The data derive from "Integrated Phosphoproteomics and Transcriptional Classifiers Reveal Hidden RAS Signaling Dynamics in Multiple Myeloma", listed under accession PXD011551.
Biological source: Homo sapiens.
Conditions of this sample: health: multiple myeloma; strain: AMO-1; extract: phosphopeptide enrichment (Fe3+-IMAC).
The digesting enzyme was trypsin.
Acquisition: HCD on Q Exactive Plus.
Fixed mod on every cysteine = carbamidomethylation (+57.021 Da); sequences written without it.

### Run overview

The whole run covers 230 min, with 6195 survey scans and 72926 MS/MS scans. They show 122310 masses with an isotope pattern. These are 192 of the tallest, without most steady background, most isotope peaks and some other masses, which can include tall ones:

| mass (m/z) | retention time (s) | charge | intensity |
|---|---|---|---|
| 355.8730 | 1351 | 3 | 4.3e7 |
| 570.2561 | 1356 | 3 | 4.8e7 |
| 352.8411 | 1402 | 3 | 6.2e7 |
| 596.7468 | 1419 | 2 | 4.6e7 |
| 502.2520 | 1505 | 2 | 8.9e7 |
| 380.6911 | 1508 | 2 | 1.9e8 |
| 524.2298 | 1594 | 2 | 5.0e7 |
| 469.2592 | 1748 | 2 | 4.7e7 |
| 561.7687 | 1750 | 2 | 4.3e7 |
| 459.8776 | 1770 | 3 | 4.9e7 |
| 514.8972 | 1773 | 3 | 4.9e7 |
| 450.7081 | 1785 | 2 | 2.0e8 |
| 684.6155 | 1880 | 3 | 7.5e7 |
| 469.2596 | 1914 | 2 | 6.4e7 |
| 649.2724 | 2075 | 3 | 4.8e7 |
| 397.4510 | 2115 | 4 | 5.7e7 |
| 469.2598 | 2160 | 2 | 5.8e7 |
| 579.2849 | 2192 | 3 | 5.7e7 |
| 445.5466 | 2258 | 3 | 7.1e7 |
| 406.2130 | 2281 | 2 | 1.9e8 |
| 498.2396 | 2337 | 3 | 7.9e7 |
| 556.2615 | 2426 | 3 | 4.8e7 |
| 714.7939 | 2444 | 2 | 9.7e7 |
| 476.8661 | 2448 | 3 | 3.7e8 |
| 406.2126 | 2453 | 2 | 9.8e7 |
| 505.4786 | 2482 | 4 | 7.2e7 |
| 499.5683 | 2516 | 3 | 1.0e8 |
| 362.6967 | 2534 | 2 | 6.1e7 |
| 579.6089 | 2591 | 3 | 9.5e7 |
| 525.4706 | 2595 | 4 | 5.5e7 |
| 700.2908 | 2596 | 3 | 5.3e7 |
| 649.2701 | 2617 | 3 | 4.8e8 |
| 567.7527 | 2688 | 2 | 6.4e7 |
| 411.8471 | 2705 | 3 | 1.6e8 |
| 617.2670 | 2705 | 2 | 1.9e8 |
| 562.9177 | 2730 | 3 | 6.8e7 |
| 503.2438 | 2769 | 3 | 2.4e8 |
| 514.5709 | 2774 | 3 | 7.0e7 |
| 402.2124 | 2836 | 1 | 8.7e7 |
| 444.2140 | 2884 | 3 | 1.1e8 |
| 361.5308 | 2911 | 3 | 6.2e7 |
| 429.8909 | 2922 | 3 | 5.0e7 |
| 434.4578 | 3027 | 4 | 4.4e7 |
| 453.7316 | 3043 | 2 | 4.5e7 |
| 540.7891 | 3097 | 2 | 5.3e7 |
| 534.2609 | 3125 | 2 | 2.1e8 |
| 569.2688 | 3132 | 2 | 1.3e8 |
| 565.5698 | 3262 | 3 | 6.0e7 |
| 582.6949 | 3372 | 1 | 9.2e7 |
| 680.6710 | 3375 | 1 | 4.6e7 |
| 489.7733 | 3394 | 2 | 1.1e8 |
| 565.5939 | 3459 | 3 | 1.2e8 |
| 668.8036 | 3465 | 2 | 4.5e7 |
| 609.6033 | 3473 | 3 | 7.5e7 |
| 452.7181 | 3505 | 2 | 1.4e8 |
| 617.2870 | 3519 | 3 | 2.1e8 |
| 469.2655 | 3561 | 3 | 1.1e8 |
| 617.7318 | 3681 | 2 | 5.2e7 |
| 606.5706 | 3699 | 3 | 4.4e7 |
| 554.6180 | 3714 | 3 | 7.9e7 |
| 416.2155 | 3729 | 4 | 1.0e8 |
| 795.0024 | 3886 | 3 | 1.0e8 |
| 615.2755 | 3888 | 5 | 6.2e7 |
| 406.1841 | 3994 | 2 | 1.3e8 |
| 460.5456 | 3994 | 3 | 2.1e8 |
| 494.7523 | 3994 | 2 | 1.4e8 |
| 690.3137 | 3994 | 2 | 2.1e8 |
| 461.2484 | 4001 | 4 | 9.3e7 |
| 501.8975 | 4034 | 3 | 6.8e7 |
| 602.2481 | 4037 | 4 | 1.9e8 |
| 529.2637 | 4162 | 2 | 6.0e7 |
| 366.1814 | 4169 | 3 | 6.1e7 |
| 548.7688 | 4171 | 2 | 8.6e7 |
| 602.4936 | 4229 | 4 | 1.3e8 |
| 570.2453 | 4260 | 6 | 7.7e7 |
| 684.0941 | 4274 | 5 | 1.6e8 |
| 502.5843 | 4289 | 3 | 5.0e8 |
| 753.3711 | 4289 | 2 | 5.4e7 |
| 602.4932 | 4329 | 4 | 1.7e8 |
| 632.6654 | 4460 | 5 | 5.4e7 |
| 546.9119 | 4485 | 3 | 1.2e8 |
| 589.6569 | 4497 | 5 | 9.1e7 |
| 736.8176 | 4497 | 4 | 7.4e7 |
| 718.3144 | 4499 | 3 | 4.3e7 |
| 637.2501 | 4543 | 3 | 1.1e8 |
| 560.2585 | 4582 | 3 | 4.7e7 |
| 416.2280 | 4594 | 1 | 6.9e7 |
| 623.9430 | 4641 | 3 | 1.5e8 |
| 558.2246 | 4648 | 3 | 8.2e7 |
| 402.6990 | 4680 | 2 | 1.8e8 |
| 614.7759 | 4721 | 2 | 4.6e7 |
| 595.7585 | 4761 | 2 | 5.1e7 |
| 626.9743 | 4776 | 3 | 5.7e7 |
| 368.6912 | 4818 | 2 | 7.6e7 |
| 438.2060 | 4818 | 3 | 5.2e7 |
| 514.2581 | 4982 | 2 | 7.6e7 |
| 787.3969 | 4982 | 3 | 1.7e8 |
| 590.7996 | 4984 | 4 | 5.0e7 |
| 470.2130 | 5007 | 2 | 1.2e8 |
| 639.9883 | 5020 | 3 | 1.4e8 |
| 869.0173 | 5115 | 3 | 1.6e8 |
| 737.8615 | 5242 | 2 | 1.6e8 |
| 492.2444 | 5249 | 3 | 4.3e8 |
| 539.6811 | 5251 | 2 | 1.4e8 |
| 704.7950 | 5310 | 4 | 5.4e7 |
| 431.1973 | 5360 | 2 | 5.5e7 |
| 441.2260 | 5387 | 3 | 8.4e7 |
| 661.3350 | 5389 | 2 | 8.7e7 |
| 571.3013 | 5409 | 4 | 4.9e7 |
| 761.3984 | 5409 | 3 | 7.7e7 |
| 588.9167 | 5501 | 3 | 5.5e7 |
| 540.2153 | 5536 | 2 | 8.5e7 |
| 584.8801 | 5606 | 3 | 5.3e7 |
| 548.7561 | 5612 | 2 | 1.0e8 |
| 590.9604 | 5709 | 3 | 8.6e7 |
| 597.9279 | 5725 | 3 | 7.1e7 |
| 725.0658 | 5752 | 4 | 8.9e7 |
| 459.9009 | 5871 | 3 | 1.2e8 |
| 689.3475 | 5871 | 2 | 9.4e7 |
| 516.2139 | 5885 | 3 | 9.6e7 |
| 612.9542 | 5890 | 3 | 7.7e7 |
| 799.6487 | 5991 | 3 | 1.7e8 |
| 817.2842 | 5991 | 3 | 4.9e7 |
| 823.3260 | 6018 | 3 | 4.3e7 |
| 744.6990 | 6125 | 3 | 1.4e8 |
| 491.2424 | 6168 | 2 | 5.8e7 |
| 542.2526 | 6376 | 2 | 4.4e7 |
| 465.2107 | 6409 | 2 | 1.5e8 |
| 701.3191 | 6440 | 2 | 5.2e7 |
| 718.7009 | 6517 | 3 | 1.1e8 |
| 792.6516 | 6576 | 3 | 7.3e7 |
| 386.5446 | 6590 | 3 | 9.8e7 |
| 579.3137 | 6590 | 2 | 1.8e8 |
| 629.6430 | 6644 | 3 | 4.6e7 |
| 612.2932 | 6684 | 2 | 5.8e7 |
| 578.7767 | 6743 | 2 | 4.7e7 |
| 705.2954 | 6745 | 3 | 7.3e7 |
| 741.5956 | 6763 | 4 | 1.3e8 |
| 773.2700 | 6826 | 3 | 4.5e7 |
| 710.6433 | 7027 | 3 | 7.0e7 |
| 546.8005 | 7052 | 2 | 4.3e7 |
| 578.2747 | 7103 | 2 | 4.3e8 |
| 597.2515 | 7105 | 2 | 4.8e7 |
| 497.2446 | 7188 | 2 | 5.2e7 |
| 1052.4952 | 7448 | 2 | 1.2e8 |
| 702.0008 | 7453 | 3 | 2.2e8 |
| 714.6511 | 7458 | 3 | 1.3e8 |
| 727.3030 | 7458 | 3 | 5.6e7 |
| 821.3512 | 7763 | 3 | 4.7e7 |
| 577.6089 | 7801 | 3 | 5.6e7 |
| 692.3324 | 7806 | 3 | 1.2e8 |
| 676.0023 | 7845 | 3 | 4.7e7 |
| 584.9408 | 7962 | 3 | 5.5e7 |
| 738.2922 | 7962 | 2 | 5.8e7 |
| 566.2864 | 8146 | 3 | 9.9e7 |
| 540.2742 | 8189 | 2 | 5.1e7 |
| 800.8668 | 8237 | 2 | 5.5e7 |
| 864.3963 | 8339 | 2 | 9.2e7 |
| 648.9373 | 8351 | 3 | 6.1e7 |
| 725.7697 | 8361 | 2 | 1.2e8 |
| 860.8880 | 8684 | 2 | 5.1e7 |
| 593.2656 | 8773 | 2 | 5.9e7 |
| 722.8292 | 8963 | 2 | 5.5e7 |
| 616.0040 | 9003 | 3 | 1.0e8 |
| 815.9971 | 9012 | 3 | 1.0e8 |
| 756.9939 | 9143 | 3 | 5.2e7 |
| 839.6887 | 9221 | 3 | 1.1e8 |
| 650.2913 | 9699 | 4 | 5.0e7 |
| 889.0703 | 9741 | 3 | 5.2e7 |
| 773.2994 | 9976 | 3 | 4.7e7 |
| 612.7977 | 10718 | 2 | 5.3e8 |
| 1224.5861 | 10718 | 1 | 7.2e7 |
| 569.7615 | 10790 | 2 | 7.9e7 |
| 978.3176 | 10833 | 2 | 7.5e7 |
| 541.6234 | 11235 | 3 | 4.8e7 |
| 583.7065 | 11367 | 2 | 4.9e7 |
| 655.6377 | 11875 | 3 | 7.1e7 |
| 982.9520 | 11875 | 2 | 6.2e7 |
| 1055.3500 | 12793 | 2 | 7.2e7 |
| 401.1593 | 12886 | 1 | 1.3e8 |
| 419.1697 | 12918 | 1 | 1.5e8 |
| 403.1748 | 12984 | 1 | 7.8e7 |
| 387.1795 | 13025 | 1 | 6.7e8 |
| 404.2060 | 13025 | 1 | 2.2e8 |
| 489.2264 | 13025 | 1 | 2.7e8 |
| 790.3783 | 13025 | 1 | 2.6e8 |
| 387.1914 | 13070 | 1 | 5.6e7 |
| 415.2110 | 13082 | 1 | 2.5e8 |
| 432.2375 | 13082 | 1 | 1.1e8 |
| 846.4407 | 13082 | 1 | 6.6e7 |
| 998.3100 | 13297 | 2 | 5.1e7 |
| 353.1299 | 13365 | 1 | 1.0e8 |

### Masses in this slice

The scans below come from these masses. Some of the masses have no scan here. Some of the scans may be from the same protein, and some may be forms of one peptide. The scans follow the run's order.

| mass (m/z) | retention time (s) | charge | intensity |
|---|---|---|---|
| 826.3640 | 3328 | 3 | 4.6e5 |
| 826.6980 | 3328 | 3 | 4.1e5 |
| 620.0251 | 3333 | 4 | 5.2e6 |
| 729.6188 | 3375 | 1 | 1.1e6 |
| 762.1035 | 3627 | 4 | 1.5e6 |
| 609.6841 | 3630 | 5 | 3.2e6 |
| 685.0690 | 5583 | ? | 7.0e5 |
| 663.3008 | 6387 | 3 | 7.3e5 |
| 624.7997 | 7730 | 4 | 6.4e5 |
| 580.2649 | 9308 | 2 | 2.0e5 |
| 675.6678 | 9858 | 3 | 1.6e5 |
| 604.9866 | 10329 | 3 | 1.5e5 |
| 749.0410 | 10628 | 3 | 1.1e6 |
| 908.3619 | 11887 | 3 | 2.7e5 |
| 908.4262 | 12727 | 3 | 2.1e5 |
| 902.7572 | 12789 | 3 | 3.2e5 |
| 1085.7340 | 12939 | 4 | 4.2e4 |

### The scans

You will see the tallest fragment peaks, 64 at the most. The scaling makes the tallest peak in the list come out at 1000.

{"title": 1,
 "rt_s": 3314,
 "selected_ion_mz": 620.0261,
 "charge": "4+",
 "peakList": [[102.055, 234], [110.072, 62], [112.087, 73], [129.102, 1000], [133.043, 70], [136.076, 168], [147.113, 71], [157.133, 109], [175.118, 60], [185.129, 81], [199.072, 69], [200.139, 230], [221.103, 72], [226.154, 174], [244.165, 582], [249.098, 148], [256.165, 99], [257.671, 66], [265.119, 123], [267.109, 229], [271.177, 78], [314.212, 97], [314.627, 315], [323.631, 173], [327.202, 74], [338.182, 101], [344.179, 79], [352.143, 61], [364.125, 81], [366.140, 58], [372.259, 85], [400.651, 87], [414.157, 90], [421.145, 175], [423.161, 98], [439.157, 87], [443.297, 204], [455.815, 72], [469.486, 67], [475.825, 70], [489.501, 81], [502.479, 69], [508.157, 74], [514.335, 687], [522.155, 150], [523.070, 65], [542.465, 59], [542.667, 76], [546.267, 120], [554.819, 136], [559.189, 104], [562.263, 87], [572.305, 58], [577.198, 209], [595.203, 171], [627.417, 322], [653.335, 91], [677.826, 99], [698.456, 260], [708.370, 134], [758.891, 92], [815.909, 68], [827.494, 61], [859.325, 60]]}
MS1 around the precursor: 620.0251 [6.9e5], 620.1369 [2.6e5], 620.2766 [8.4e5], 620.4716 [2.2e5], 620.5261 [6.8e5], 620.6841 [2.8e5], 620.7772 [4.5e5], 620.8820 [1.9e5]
Candidate sequences:
1. EHDGSS(+79.97)PGNTGKENCEALAAKPK | 75%
2. EHDGS(+79.97)SPGNTGKENCEALAAKPK | 25%
Localization is not certain.
From: Zinc finger and BTB domain-containing protein 38 (ZBTB38, Q8NAP3)
Matched peaks, assuming the first: 147.113 y(1)+ | 244.165 y(2)+ | 372.259 y(3)+ | 443.297 y(4)+ | 514.335 y(5)+ | 257.671 y(5)++ | 627.417 y(6)+ | 314.212 y(6)++ | 698.456 y(7)+ | 827.494 y(8)+ | 708.370 y(13)++ | 758.891 y(14)++ | 815.909 y(15)++ | 267.109 b(2)+ | 439.157 b(4)+ | 129.102 y(1)-H2O+ | 226.154 y(2)-H2O+ | 249.098 b(2)-H2O+ | 364.125 b(3)-H2O+ | 421.145 b(4)-H2O+ | 102.055 a(1)+ | 157.133 internal AL-CO | 185.129 internal AL | 200.139 internal AK | 256.165 internal ALA | 271.177 internal AAK | 327.202 internal ALAA | 110.072 imm. H | 133.043 imm. C(cam)

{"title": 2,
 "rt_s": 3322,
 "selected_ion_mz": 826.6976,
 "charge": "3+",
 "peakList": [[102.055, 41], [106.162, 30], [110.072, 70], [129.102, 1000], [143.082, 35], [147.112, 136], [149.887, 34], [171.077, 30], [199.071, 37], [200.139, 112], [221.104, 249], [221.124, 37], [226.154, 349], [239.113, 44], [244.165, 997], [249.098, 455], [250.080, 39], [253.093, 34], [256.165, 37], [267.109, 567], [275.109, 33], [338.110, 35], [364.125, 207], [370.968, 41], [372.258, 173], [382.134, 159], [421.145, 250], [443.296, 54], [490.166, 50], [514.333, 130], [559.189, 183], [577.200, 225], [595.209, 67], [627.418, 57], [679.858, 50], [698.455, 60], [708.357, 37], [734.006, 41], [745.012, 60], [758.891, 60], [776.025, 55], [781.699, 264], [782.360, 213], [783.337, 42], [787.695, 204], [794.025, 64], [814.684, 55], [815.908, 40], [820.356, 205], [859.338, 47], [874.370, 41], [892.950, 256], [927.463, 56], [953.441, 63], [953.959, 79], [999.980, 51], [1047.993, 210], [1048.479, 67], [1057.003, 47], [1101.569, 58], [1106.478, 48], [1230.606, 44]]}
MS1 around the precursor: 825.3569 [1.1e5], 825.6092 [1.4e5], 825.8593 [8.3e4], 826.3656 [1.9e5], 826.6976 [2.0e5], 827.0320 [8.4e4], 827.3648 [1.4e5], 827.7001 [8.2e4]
Candidate sequences:
1. EHDGSS(+79.97)PGNTGKENCEALAAKPK as its M+1 isotope | 95%
From: Zinc finger and BTB domain-containing protein 38 (ZBTB38, Q8NAP3)
Matched peaks: 147.112 y(1)+ | 244.165 y(2)+ | 372.258 y(3)+ | 443.296 y(4)+ | 514.333 y(5)+ | 627.418 y(6)+ | 698.455 y(7)+ | 1101.569 y(10)+ | 1230.606 y(11)+ | 679.858 y(12)++ | 758.891 y(14)++ | 815.908 y(15)++ | 892.950 y(17)++ | 1048.479 y(20)++ | 267.109 b(2)+ | 382.134 b(3)+ | 129.102 y(1)-H2O+ | 226.154 y(2)-H2O+ | 927.463 y(18)-H3PO4++ | 1057.003 y(21)-H3PO4++ | 249.098 b(2)-H2O+ | 364.125 b(3)-H2O+ | 421.145 b(4)-H2O+ | 595.209 b(6)-H3PO4+ | 102.055 a(1)+ | 239.113 a(2)+ | 820.356 parent-H2O+++ | 143.082 internal AA | 200.139 internal AK | 253.093 internal HD | 256.165 internal ALA | 110.072 imm. H

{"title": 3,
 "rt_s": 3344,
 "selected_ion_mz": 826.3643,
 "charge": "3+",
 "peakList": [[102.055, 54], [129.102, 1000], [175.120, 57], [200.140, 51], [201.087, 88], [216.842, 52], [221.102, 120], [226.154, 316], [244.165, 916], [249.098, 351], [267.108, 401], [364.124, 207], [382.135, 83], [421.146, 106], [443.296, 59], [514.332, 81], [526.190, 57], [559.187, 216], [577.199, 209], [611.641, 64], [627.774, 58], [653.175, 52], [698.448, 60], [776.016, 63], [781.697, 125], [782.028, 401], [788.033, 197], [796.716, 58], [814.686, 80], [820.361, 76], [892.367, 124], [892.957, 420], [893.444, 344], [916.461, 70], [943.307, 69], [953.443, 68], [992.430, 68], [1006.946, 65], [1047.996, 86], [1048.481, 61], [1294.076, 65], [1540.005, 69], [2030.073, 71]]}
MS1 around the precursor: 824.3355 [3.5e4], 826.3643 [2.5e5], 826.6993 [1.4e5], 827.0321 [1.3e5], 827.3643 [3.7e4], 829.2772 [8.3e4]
Candidate sequences:
1. EHDGSS(+79.97)PGNTGKENCEALAAKPK | 85%
From: Zinc finger and BTB domain-containing protein 38 (ZBTB38, Q8NAP3)
Matched peaks: 244.165 y(2)+ | 443.296 y(4)+ | 514.332 y(5)+ | 698.448 y(7)+ | 892.957 y(17)++ | 1048.481 y(20)++ | 267.108 b(2)+ | 382.135 b(3)+ | 526.190 b(5)+ | 129.102 y(1)-H2O+ | 226.154 y(2)-H2O+ | 249.098 b(2)-H2O+ | 364.124 b(3)-H2O+ | 421.146 b(4)-H2O+ | 102.055 a(1)+ | 820.361 parent-H2O+++ | 200.140 internal AK | 201.087 internal EA

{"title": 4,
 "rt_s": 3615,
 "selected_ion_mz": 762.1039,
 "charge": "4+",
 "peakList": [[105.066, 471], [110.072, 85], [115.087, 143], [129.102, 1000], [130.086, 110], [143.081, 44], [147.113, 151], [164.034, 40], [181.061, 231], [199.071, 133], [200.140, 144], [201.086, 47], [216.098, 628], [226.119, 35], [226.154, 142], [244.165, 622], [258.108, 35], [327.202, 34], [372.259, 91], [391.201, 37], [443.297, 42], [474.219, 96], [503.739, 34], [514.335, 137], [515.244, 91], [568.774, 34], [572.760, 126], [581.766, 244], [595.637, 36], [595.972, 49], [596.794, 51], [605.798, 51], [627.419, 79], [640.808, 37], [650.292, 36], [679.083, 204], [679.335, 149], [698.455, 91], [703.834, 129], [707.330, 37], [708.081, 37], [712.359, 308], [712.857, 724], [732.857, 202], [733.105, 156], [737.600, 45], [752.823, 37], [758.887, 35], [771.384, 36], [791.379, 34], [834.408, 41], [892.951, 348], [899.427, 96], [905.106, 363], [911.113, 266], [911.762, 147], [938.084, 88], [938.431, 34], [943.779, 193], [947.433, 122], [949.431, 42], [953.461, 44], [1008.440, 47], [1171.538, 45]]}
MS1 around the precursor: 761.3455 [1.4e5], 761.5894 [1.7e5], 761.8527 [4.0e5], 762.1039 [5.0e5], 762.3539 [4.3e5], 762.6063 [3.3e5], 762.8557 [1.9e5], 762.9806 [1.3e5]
Candidate sequences:
1. SQPVREHDGSS(+79.97)PGNTGKENCEALAAKPK as its M+1 isotope | 75%
2. SQPVREHDGS(+79.97)SPGNTGKENCEALAAKPK as its M+1 isotope | 15%
Localization is not certain.
From: Zinc finger and BTB domain-containing protein 38 (ZBTB38, Q8NAP3)
Matched peaks, assuming the first: 147.113 y(1)+ | 244.165 y(2)+ | 372.259 y(3)+ | 443.297 y(4)+ | 514.335 y(5)+ | 627.419 y(6)+ | 698.455 y(7)+ | 758.887 y(14)++ | 892.951 y(17)++ | 595.637 y(17)+++ | 943.779 y(26)+++ | 708.081 y(26)++++ | 216.098 b(2)+ | 503.739 b(9)++ | 129.102 y(1)-H2O+ | 130.086 y(1)-NH3+ | 226.154 y(2)-H2O+ | 199.071 b(2)-NH3+ | 581.766 b(11)-H3PO4++ | 327.202 internal ALAA | 110.072 imm. H | 595.972 y(17)+++ 13C

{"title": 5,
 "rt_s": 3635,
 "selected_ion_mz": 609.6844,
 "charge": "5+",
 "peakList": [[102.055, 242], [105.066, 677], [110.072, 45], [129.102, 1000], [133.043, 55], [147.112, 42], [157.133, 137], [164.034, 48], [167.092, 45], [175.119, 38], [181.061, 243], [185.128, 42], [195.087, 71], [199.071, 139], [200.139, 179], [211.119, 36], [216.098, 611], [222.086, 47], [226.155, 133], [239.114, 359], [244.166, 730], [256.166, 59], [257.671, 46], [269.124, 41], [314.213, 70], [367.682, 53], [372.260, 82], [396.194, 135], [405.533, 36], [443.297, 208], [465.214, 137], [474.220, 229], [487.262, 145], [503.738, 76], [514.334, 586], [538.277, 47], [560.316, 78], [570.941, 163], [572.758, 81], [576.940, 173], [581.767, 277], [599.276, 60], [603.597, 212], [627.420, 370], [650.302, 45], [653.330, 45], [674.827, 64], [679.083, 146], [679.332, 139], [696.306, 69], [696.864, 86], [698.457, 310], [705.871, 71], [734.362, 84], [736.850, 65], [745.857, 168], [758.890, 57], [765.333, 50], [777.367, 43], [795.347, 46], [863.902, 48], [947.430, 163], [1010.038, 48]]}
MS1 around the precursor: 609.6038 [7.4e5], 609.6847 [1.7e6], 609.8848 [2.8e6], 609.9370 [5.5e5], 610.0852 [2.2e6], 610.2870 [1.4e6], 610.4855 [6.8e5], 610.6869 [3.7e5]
Relative to scan 3, this peptide measures about 567.31 Da heavier. Recurring here: that scan's y(2)+, y(4)+, y(5)+ and y(7)+.
Candidate sequences:
1. SQPVREHDGSS(+79.97)PGNTGKENCEALAAKPK | 65%
2. SQPVREHDGS(+79.97)SPGNTGKENCEALAAKPK | 20%
Localization is not certain.
From: Zinc finger and BTB domain-containing protein 38 (ZBTB38, Q8NAP3)
Matched peaks, assuming the first: 147.112 y(1)+ | 244.166 y(2)+ | 372.260 y(3)+ | 443.297 y(4)+ | 514.334 y(5)+ | 257.671 y(5)++ | 627.420 y(6)+ | 314.213 y(6)++ | 698.457 y(7)+ | 758.890 y(14)++ | 216.098 b(2)+ | 503.738 b(9)++ | 129.102 y(1)-H2O+ | 226.155 y(2)-H2O+ | 199.071 b(2)-NH3+ | 581.767 b(11)-H3PO4++ | 256.166 internal ALA | 269.124 internal PGN | 734.362 internal PVREHD | 102.055 imm. E | 110.072 imm. H | 133.043 imm. C(cam)

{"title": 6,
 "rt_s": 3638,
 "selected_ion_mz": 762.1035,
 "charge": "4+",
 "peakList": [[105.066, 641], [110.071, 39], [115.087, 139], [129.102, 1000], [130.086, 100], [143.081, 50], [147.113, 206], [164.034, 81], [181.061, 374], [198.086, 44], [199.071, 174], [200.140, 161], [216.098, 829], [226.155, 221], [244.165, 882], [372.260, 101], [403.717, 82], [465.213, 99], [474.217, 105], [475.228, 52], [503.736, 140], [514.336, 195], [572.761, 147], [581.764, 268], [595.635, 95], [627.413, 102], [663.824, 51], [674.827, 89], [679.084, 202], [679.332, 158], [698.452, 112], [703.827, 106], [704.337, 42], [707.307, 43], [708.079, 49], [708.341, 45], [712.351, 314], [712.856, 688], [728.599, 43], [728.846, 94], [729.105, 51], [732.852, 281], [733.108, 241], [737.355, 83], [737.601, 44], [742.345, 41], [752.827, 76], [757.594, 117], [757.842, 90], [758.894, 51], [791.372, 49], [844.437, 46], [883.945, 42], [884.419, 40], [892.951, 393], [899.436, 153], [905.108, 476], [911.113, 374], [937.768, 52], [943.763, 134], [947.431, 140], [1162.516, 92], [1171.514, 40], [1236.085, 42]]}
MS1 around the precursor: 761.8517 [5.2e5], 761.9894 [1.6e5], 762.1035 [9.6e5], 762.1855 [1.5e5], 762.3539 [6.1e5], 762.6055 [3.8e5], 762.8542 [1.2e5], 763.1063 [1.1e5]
Candidate sequences:
1. SQPVREHDGSS(+79.97)PGNTGKENCEALAAKPK as its M+1 isotope | 70%
2. SQPVREHDGS(+79.97)SPGNTGKENCEALAAKPK as its M+1 isotope | 20%
Localization is not certain.
From: Zinc finger and BTB domain-containing protein 38 (ZBTB38, Q8NAP3)
Matched peaks, assuming the first: 147.113 y(1)+ | 244.165 y(2)+ | 372.260 y(3)+ | 514.336 y(5)+ | 627.413 y(6)+ | 698.452 y(7)+ | 758.894 y(14)++ | 844.437 y(16)++ | 892.951 y(17)++ | 595.635 y(17)+++ | 943.763 y(26)+++ | 708.079 y(26)++++ | 216.098 b(2)+ | 475.228 b(8)++ | 503.736 b(9)++ | 129.102 y(1)-H2O+ | 130.086 y(1)-NH3+ | 226.155 y(2)-H2O+ | 883.945 y(17)-H2O++ | 198.086 b(2)-H2O+ | 199.071 b(2)-NH3+ | 1162.516 b(11)-H3PO4+ | 581.764 b(11)-H3PO4++ | 737.355 parent-H3PO4++++ | 757.594 parent-NH3++++ | 110.071 imm. H | 737.601 parent-H3PO4++++ 13C | 757.842 parent-NH3++++ 13C

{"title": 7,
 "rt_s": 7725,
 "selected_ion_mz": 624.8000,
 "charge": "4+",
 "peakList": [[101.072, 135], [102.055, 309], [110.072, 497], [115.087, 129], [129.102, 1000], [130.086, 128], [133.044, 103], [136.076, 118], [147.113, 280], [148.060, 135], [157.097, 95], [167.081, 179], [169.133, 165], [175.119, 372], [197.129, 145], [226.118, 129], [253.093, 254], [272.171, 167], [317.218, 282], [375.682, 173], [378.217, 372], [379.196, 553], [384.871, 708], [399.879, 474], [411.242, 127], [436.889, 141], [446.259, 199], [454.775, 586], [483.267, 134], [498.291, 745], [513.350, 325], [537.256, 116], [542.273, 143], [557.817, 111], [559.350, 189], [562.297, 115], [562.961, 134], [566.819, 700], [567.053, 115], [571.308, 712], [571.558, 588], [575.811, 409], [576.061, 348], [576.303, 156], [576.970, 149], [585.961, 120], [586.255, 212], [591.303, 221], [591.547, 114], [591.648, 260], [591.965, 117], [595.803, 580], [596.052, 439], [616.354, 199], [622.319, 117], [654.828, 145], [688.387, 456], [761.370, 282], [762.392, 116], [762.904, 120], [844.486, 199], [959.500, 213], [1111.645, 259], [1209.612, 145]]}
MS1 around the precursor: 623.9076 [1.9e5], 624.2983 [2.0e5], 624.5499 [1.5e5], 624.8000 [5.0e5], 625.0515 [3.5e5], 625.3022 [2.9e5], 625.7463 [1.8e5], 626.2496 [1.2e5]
Candidate sequences:
1. LSRGS(+79.97)IS(+79.97)STSEVHSPPNVGLRR | 15%
2. LSRGS(+79.97)ISS(+79.97)TSEVHSPPNVGLRR | 10%
3. LS(+79.97)RGSIS(+79.97)STSEVHSPPNVGLRR | 10%
4. LSRGS(+79.97)ISSTS(+79.97)EVHSPPNVGLRR | 10%
Localization is not certain.
From: PH-interacting protein (PHIP, Q8WWQ0), if the peptide is right
Matched peaks, assuming the first: 175.119 y(1)+ | 454.775 y(8)++ | 498.291 y(9)++ | 566.819 y(10)++ | 378.217 y(10)+++ | 616.354 y(11)++ | 411.242 y(11)+++ | 483.267 y(13)+++ | 446.259 y(8)-NH3++ | 557.817 y(10)-H2O++ | 102.055 imm. E | 110.072 imm. H

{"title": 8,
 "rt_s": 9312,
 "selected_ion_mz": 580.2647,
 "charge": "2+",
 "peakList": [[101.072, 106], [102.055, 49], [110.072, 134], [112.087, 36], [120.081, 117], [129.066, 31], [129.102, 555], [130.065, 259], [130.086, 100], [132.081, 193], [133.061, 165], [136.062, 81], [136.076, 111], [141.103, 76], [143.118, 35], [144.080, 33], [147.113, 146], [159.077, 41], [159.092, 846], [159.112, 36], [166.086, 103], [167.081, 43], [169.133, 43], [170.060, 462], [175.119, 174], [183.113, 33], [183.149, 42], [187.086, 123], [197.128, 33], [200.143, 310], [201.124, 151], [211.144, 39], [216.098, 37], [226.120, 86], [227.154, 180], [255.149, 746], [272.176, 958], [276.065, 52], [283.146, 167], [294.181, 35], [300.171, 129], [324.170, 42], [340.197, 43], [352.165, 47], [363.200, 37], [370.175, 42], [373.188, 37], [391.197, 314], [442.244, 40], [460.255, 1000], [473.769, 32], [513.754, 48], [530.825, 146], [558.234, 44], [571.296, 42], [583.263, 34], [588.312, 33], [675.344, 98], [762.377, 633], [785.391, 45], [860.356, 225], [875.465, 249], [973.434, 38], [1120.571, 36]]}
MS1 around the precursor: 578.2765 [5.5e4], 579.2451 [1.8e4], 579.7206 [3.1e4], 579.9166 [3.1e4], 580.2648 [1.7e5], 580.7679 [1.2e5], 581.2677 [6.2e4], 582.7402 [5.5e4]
Candidate sequences:
1. WLSSQPS(+79.97)FK | 99%
From: Cyclin-T1 (CCNT1, O60563)
Matched peaks: 147.113 y(1)+ | 294.181 y(2)+ | 558.234 y(4)+ | 860.356 y(7)+ | 973.434 y(8)+ | 300.171 b(2)+ | 129.102 y(1)-H2O+ | 130.086 y(1)-NH3+ | 363.200 y(3)-H3PO4+ | 460.255 y(4)-H3PO4+ | 588.312 y(5)-H3PO4+ | 675.344 y(6)-H3PO4+ | 762.377 y(7)-H3PO4+ | 875.465 y(8)-H3PO4+ | 272.176 a(2)+ | 183.113 internal LS-H2O | 201.124 internal LS | 216.098 internal SQ | 226.120 internal QP | 101.072 imm. Q | 120.081 imm. F | 159.092 imm. W

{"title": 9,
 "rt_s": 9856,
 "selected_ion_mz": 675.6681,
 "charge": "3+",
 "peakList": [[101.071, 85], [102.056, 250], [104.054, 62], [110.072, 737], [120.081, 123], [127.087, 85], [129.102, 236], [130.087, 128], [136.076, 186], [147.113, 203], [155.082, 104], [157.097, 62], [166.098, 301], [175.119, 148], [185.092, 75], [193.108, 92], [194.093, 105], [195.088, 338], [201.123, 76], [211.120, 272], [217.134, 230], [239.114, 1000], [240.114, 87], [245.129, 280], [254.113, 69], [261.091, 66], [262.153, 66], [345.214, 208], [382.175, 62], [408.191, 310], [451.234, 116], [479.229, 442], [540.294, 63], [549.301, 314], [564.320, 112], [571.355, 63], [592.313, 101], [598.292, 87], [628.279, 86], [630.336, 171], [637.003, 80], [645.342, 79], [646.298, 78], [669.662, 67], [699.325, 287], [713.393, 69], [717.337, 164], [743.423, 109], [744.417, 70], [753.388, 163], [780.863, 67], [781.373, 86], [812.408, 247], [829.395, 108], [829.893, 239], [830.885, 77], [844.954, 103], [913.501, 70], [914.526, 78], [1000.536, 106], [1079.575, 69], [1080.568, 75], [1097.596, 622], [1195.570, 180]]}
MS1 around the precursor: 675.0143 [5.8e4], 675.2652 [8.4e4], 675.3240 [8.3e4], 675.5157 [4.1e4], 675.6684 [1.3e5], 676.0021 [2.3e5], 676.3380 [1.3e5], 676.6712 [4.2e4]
Candidate sequences:
1. HTPFYALPSSLERT(+79.97)PTK | 85%
2. HTPFYALPSS(+79.97)LERTPTK | 10%
Localization is not certain.
From: YEATS domain-containing protein 2 (YEATS2, Q9ULM3)
Matched peaks, assuming the first: 147.113 y(1)+ | 345.214 y(3)+ | 1195.570 y(10)+ | 598.292 y(10)++ | 239.114 b(2)+ | 646.298 b(5)+ | 717.337 b(6)+ | 129.102 y(1)-H2O+ | 130.087 y(1)-NH3+ | 713.393 y(6)-H3PO4+ | 1000.536 y(9)-H3PO4+ | 1097.596 y(10)-H3PO4+ | 549.301 y(10)-H3PO4++ | 844.954 y(15)-H3PO4++ | 699.325 b(6)-H2O+ | 812.408 b(7)-H2O+ | 211.120 a(2)+ | 669.662 parent-H2O+++ | 157.097 internal PS-CO | 185.092 internal PS | 201.123 internal SL | 217.134 internal PF-CO | 245.129 internal PF | 382.175 internal FYA | 408.191 internal PFY | 479.229 internal PFYA | 592.313 internal PFYAL | 102.056 imm. E | 110.072 imm. H | 120.081 imm. F | 136.076 imm. Y

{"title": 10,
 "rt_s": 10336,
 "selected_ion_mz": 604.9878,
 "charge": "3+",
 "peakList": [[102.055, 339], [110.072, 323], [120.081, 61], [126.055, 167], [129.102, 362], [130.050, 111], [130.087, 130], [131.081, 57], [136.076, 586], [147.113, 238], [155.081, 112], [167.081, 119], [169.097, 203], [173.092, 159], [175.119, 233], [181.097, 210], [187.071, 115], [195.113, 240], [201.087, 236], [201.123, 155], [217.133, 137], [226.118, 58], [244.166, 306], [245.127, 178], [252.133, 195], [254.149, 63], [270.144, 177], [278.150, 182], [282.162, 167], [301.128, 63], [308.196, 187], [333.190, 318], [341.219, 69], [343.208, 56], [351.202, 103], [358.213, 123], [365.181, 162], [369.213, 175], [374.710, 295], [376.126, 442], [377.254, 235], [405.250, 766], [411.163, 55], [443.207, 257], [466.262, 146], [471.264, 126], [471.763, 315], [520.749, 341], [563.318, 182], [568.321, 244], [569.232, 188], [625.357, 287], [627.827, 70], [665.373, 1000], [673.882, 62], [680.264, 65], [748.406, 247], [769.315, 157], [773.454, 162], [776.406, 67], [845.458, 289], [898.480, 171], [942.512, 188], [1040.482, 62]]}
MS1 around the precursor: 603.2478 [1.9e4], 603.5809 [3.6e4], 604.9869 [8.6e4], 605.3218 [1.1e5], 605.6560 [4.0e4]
Candidate sequences:
1. APTVPPPLPPT(+79.97)PPQPAR | 99%
From: SH3 domain-binding protein 1 (SH3BP1, Q9Y3L3)
Matched peaks: 175.119 y(1)+ | 343.208 y(3)+ | 471.264 y(4)+ | 568.321 y(5)+ | 665.373 y(6)+ | 333.190 y(6)++ | 1040.482 y(9)+ | 520.749 y(9)++ | 169.097 b(2)+ | 270.144 b(3)+ | 369.213 b(4)+ | 466.262 b(5)+ | 563.318 b(6)+ | 773.454 b(8)+ | 748.406 y(7)-H3PO4+ | 374.710 y(7)-H3PO4++ | 845.458 y(8)-H3PO4+ | 942.512 y(9)-H3PO4+ | 471.763 y(9)-H3PO4++ | 625.357 y(12)-H3PO4++ | 673.882 y(13)-H3PO4++ | 252.133 b(3)-H2O+ | 351.202 b(4)-H2O+ | 341.219 a(4)+ | 195.113 internal PP | 201.123 internal TV | 226.118 internal PQ | 308.196 internal PPL | 376.126 internal PPT(+79.97) | 405.250 internal PPPL

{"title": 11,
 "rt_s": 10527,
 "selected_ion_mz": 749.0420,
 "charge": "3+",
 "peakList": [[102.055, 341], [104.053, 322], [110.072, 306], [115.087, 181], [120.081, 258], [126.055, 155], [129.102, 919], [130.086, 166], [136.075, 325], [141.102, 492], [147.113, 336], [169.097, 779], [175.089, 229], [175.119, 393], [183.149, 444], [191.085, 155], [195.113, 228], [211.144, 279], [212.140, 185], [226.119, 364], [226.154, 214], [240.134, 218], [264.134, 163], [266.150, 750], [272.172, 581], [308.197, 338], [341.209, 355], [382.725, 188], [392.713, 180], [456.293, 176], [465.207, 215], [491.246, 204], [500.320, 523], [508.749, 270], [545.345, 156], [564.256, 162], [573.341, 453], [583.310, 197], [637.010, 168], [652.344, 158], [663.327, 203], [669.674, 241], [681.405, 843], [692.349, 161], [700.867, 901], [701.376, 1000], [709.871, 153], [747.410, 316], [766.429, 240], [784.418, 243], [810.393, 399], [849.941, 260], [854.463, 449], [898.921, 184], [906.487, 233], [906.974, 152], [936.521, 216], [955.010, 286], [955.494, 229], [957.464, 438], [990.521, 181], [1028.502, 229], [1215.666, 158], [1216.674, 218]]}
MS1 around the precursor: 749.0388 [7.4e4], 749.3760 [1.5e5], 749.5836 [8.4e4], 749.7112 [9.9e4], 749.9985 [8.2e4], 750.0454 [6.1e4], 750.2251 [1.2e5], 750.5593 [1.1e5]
Candidate sequences:
1. SSPPAPPLPPGSGS(+79.97)PGTPQALPR | 60%
2. SSPPAPPLPPGSGSPGT(+79.97)PQALPR | 20%
3. SSPPAPPLPPGS(+79.97)GSPGTPQALPR | 10%
Localization is not certain.
From: SH3 domain-binding protein 1 (SH3BP1, Q9Y3L3)
Matched peaks, assuming the first: 175.119 y(1)+ | 272.172 y(2)+ | 456.293 y(4)+ | 681.405 y(6)+ | 341.209 y(6)++ | 936.521 y(9)+ | 747.410 b(8)+ | 382.725 y(7)-H2O++ | 652.344 y(14)-H3PO4++ | 700.867 y(15)-H3PO4++ | 854.463 y(18)-H3PO4++ | 266.150 internal PPA | 308.197 internal PPL | 573.341 internal PPAPPL

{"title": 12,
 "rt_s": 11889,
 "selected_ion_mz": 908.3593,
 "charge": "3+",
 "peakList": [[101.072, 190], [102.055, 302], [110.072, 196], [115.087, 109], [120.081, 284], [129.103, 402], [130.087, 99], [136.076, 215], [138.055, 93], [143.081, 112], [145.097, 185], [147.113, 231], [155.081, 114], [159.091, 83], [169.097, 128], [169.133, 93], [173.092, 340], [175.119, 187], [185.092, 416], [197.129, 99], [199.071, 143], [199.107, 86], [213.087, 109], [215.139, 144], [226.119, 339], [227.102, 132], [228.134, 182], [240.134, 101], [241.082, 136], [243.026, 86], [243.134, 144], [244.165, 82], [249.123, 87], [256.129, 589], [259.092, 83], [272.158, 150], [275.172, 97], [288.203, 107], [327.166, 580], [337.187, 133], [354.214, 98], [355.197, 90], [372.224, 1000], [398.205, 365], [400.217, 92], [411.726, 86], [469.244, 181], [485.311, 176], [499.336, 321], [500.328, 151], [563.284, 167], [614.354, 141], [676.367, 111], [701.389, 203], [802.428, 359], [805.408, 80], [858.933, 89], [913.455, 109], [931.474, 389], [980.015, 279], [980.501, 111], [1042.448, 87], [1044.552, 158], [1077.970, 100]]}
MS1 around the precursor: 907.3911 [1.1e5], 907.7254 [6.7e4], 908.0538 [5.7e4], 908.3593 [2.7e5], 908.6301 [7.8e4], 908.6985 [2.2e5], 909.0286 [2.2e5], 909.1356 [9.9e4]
Candidate sequences:
1. TAVQYIES(+79.97)S(+79.97)DS(+79.97)EEIETSELPQK | 95%
From: Helicase-like transcription factor (HLTF, Q14527)
Matched peaks: 147.113 y(1)+ | 275.172 y(2)+ | 372.224 y(3)+ | 485.311 y(4)+ | 614.354 y(5)+ | 701.389 y(6)+ | 802.428 y(7)+ | 931.474 y(8)+ | 1044.552 y(9)+ | 173.092 b(2)+ | 272.158 b(3)+ | 400.217 b(4)+ | 563.284 b(5)+ | 676.367 b(6)+ | 805.408 b(7)+ | 129.103 y(1)-H2O+ | 130.087 y(1)-NH3+ | 354.214 y(3)-H2O+ | 355.197 y(3)-NH3+ | 913.455 y(8)-H2O+ | 155.081 b(2)-H2O+ | 145.097 a(2)+ | 244.165 a(3)+ | 101.072 imm. Q | 102.055 imm. E | 136.076 imm. Y

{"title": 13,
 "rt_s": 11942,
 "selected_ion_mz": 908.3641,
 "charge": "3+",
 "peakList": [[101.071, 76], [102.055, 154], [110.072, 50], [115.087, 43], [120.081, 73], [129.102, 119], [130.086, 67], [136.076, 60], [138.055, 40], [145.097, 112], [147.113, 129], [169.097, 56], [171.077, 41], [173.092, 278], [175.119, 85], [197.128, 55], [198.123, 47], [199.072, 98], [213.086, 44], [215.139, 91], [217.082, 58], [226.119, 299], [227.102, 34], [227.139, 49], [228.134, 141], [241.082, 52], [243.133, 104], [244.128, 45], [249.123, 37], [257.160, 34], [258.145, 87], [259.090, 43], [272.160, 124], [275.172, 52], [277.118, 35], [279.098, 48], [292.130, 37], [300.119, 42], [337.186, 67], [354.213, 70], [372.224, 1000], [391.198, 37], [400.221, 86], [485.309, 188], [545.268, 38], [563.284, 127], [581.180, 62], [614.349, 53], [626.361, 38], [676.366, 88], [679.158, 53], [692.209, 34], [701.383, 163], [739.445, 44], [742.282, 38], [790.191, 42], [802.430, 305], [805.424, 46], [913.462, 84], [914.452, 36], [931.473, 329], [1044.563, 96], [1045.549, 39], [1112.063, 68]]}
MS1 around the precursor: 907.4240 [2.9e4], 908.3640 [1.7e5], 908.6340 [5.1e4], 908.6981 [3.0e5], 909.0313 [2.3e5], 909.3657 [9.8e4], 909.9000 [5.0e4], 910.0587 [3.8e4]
Same precursor as scan 12. The peaks in common include scan 12's y(2)+, y(3)+, y(4)+, y(5)+, y(6)+, y(7)+, y(8)+ and y(9)+.
Candidate sequences:
1. TAVQYIES(+79.97)S(+79.97)DS(+79.97)EEIETSELPQK | 90%
From: Helicase-like transcription factor (HLTF, Q14527)
Matched peaks: 147.113 y(1)+ | 275.172 y(2)+ | 372.224 y(3)+ | 485.309 y(4)+ | 614.349 y(5)+ | 701.383 y(6)+ | 802.430 y(7)+ | 931.473 y(8)+ | 1044.563 y(9)+ | 173.092 b(2)+ | 272.160 b(3)+ | 400.221 b(4)+ | 563.284 b(5)+ | 676.366 b(6)+ | 129.102 y(1)-H2O+ | 130.086 y(1)-NH3+ | 257.160 y(2)-H2O+ | 258.145 y(2)-NH3+ | 354.213 y(3)-H2O+ | 913.462 y(8)-H2O+ | 914.452 y(8)-NH3+ | 545.268 b(5)-H2O+ | 145.097 a(2)+ | 198.123 internal PQ-CO | 199.072 internal SE-H2O | 215.139 internal IE-CO | 217.082 internal SE | 226.119 internal PQ | 228.134 internal VQ | 241.082 internal EE-H2O | 243.133 internal IE | 259.090 internal EE | 292.130 internal QY | 391.198 internal VQY | 101.071 imm. Q | 102.055 imm. E | 136.076 imm. Y

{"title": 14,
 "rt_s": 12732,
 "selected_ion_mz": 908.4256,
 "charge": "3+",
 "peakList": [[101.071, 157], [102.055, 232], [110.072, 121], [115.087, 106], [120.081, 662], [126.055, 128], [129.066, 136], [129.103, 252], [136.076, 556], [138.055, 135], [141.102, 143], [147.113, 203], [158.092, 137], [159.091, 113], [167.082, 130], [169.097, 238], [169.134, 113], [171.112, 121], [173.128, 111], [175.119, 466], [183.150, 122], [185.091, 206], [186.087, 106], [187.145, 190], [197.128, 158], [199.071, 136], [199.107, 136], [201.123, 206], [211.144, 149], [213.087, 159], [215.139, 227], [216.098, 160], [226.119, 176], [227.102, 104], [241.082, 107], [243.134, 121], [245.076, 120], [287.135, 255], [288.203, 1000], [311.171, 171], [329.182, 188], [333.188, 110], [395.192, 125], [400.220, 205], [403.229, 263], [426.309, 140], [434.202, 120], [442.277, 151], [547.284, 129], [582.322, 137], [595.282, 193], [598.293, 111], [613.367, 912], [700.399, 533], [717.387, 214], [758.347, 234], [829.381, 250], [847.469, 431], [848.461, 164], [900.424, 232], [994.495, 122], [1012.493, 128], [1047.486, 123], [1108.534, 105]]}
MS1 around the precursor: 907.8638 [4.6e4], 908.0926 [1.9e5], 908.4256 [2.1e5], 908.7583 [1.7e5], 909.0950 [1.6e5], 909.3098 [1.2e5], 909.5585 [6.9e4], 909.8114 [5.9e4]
Candidate sequences:
1. ITNAFSIIETENS(+79.97)NNM(+15.99)FSPLDLR as its M+1 isotope | 50%
2. ITNAFS(+79.97)IIETENSNNM(+15.99)FSPLDLR as its M+1 isotope | 25%
3. ITNAFSIIET(+79.97)ENSNNM(+15.99)FSPLDLR as its M+1 isotope | 20%
Localization is not certain.
From: Zinc finger and BTB domain-containing protein 38 (ZBTB38, Q8NAP3)
Matched peaks, assuming the first: 175.119 y(1)+ | 288.203 y(2)+ | 403.229 y(3)+ | 613.367 y(5)+ | 700.399 y(6)+ | 847.469 y(7)+ | 994.495 y(8)+ | 1108.534 y(9)+ | 215.139 b(2)+ | 329.182 b(3)+ | 400.220 b(4)+ | 547.284 b(5)+ | 158.092 y(1)-NH3+ | 197.128 b(2)-H2O+ | 311.171 b(3)-H2O+ | 187.145 a(2)+ | 167.082 internal SP-H2O | 173.128 internal SI-CO | 183.150 internal PL-CO | 185.091 internal SP | 186.087 internal NA | 201.123 internal SI | 211.144 internal PL | 216.098 internal TN | 243.134 internal IE | 287.135 internal TNA | 434.202 internal TNAF | 102.055 imm. E | 120.081 imm. F

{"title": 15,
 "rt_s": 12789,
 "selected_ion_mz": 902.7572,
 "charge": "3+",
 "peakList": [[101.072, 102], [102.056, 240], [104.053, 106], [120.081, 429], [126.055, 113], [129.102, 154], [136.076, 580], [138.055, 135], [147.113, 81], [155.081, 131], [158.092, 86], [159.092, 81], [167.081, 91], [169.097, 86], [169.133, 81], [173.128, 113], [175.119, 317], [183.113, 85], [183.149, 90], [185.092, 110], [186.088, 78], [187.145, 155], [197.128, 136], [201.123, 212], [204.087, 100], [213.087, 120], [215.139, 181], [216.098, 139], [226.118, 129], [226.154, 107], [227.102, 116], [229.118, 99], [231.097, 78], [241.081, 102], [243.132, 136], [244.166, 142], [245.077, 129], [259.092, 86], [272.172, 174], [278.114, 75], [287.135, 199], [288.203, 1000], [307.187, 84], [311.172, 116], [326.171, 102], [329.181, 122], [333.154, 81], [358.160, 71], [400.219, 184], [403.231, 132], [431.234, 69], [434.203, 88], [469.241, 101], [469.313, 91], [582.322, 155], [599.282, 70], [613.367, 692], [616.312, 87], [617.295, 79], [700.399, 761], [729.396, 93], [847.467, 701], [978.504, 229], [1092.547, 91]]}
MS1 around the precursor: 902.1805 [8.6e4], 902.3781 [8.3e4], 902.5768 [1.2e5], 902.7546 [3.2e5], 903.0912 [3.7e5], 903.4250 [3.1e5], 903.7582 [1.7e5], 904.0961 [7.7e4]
Candidate sequences:
1. ITNAFSIIETENS(+79.97)NNMFSPLDLR | 65%
2. ITNAFSIIET(+79.97)ENSNNMFSPLDLR | 20%
3. ITNAFS(+79.97)IIETENSNNMFSPLDLR | 15%
Localization is not certain.
From: Zinc finger and BTB domain-containing protein 38 (ZBTB38, Q8NAP3)
Matched peaks, assuming the first: 175.119 y(1)+ | 288.203 y(2)+ | 403.231 y(3)+ | 613.367 y(5)+ | 307.187 y(5)++ | 700.399 y(6)+ | 847.467 y(7)+ | 978.504 y(8)+ | 1092.547 y(9)+ | 215.139 b(2)+ | 329.181 b(3)+ | 400.219 b(4)+ | 158.092 y(1)-NH3+ | 197.128 b(2)-H2O+ | 311.172 b(3)-H2O+ | 616.312 b(6)-H2O+ | 617.295 b(6)-NH3+ | 729.396 b(7)-H2O+ | 187.145 a(2)+ | 167.081 internal SP-H2O | 173.128 internal SI-CO | 183.113 internal SI-H2O | 185.092 internal SP | 186.088 internal NA | 201.123 internal SI | 213.087 internal ET-H2O | 216.098 internal TN | 229.118 internal LD | 231.097 internal ET | 243.132 internal IE | 287.135 internal TNA | 326.171 internal PLD | 333.154 internal NAF | 434.203 internal TNAF | 102.056 imm. E | 104.053 imm. M | 120.081 imm. F

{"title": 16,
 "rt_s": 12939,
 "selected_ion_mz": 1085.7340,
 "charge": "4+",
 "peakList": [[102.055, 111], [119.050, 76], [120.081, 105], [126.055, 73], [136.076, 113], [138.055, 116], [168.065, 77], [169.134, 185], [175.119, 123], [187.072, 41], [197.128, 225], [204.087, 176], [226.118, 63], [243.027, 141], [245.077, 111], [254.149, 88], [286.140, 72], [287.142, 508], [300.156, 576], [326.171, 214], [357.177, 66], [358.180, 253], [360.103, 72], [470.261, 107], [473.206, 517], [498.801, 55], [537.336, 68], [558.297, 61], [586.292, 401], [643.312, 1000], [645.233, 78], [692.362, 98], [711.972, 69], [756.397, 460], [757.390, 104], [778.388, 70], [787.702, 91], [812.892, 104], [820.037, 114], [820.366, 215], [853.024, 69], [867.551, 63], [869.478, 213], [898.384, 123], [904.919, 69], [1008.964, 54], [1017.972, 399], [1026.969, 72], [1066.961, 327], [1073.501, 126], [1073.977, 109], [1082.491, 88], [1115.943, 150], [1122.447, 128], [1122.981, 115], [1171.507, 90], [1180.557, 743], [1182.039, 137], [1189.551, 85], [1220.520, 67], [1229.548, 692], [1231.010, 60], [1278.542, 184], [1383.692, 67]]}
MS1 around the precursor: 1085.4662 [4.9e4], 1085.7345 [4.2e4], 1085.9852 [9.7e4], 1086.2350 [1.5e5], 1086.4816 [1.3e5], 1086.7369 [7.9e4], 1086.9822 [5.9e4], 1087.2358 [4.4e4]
Candidate sequences:
1. (+42.01)-MLADLGLIGTIGEDDEVPVEPES(+79.97)DS(+79.97)GDEEEEGPIVLGRR | 90%
From: Probable ATP-dependent RNA helicase DDX27 (DDX27, Q96GQ7)
Matched peaks: 175.119 y(1)+ | 867.551 y(8)+ | 498.801 y(9)++ | 692.362 y(12)++ | 778.388 y(14)++ | 1115.943 y(19)++ | 1278.542 y(22)++ | 287.142 b(2)+ | 358.180 b(3)+ | 473.206 b(4)+ | 586.292 b(5)+ | 643.312 b(6)+ | 756.397 b(7)+ | 869.478 b(8)+ | 812.892 y(15)-H3PO4++ | 1066.961 y(19)-H3PO4++ | 1229.548 y(22)-H3PO4++ | 558.297 a(5)+ | 169.134 internal VP-CO | 187.072 internal AD | 197.128 internal VP | 245.077 internal ED | 286.140 internal DLG | 300.156 internal LAD | 326.171 internal EVP | 357.177 internal ADLG | 360.103 internal EDD | 102.055 imm. E

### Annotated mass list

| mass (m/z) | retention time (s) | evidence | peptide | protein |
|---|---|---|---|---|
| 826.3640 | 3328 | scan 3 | EHDGSS(+79.97)PGNTGKENCEALAAKPK | ZBTB38 |
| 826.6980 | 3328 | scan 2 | EHDGSS(+79.97)PGNTGKENCEALAAKPK as its M+1 isotope | ZBTB38 |
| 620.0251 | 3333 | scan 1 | EHDGSS(+79.97)PGNTGKENCEALAAKPK (site uncertain) | ZBTB38 |
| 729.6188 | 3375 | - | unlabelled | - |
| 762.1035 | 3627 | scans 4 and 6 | SQPVREHDGSS(+79.97)PGNTGKENCEALAAKPK as its M+1 isotope (site uncertain) | ZBTB38 |
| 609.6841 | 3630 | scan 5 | SQPVREHDGSS(+79.97)PGNTGKENCEALAAKPK (site uncertain) | ZBTB38 |
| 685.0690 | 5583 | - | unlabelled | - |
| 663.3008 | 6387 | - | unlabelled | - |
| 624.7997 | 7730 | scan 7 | LSRGS(+79.97)IS(+79.97)STSEVHSPPNVGLRR (only a guess) | PHIP, if the peptide is right |
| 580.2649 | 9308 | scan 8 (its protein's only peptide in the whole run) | WLSSQPS(+79.97)FK | CCNT1 (rests on one peptide) |
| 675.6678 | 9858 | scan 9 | HTPFYALPSSLERT(+79.97)PTK (site uncertain) | YEATS2 |
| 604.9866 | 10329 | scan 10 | APTVPPPLPPT(+79.97)PPQPAR | SH3BP1 |
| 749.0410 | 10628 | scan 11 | SSPPAPPLPPGSGS(+79.97)PGTPQALPR (site uncertain) | SH3BP1 |
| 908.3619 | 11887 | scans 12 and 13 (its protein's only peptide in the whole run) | TAVQYIES(+79.97)S(+79.97)DS(+79.97)EEIETSELPQK | HLTF (rests on one peptide) |
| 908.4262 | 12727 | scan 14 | ITNAFSIIETENS(+79.97)NNM(+15.99)FSPLDLR as its M+1 isotope (site uncertain) | ZBTB38 |
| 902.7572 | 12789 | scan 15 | ITNAFSIIETENS(+79.97)NNMFSPLDLR (site uncertain) | ZBTB38 |
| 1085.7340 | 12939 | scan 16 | (+42.01)-MLADLGLIGTIGEDDEVPVEPES(+79.97)DS(+79.97)GDEEEEGPIVLGRR | DDX27 |

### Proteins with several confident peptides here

- Scans 1, 2, 3, 4, 5, 6, 14 and 15: 3 peptides of Zinc finger and BTB domain-containing protein 38 (ZBTB38, Q8NAP3). These scans cover residues 164-186 and 234-261 of its 1195 residues.
- Scans 10 and 11: 2 peptides of SH3 domain-binding protein 1 (SH3BP1, Q9Y3L3). These scans cover residues 585-607 and 616-632 of its 701 residues.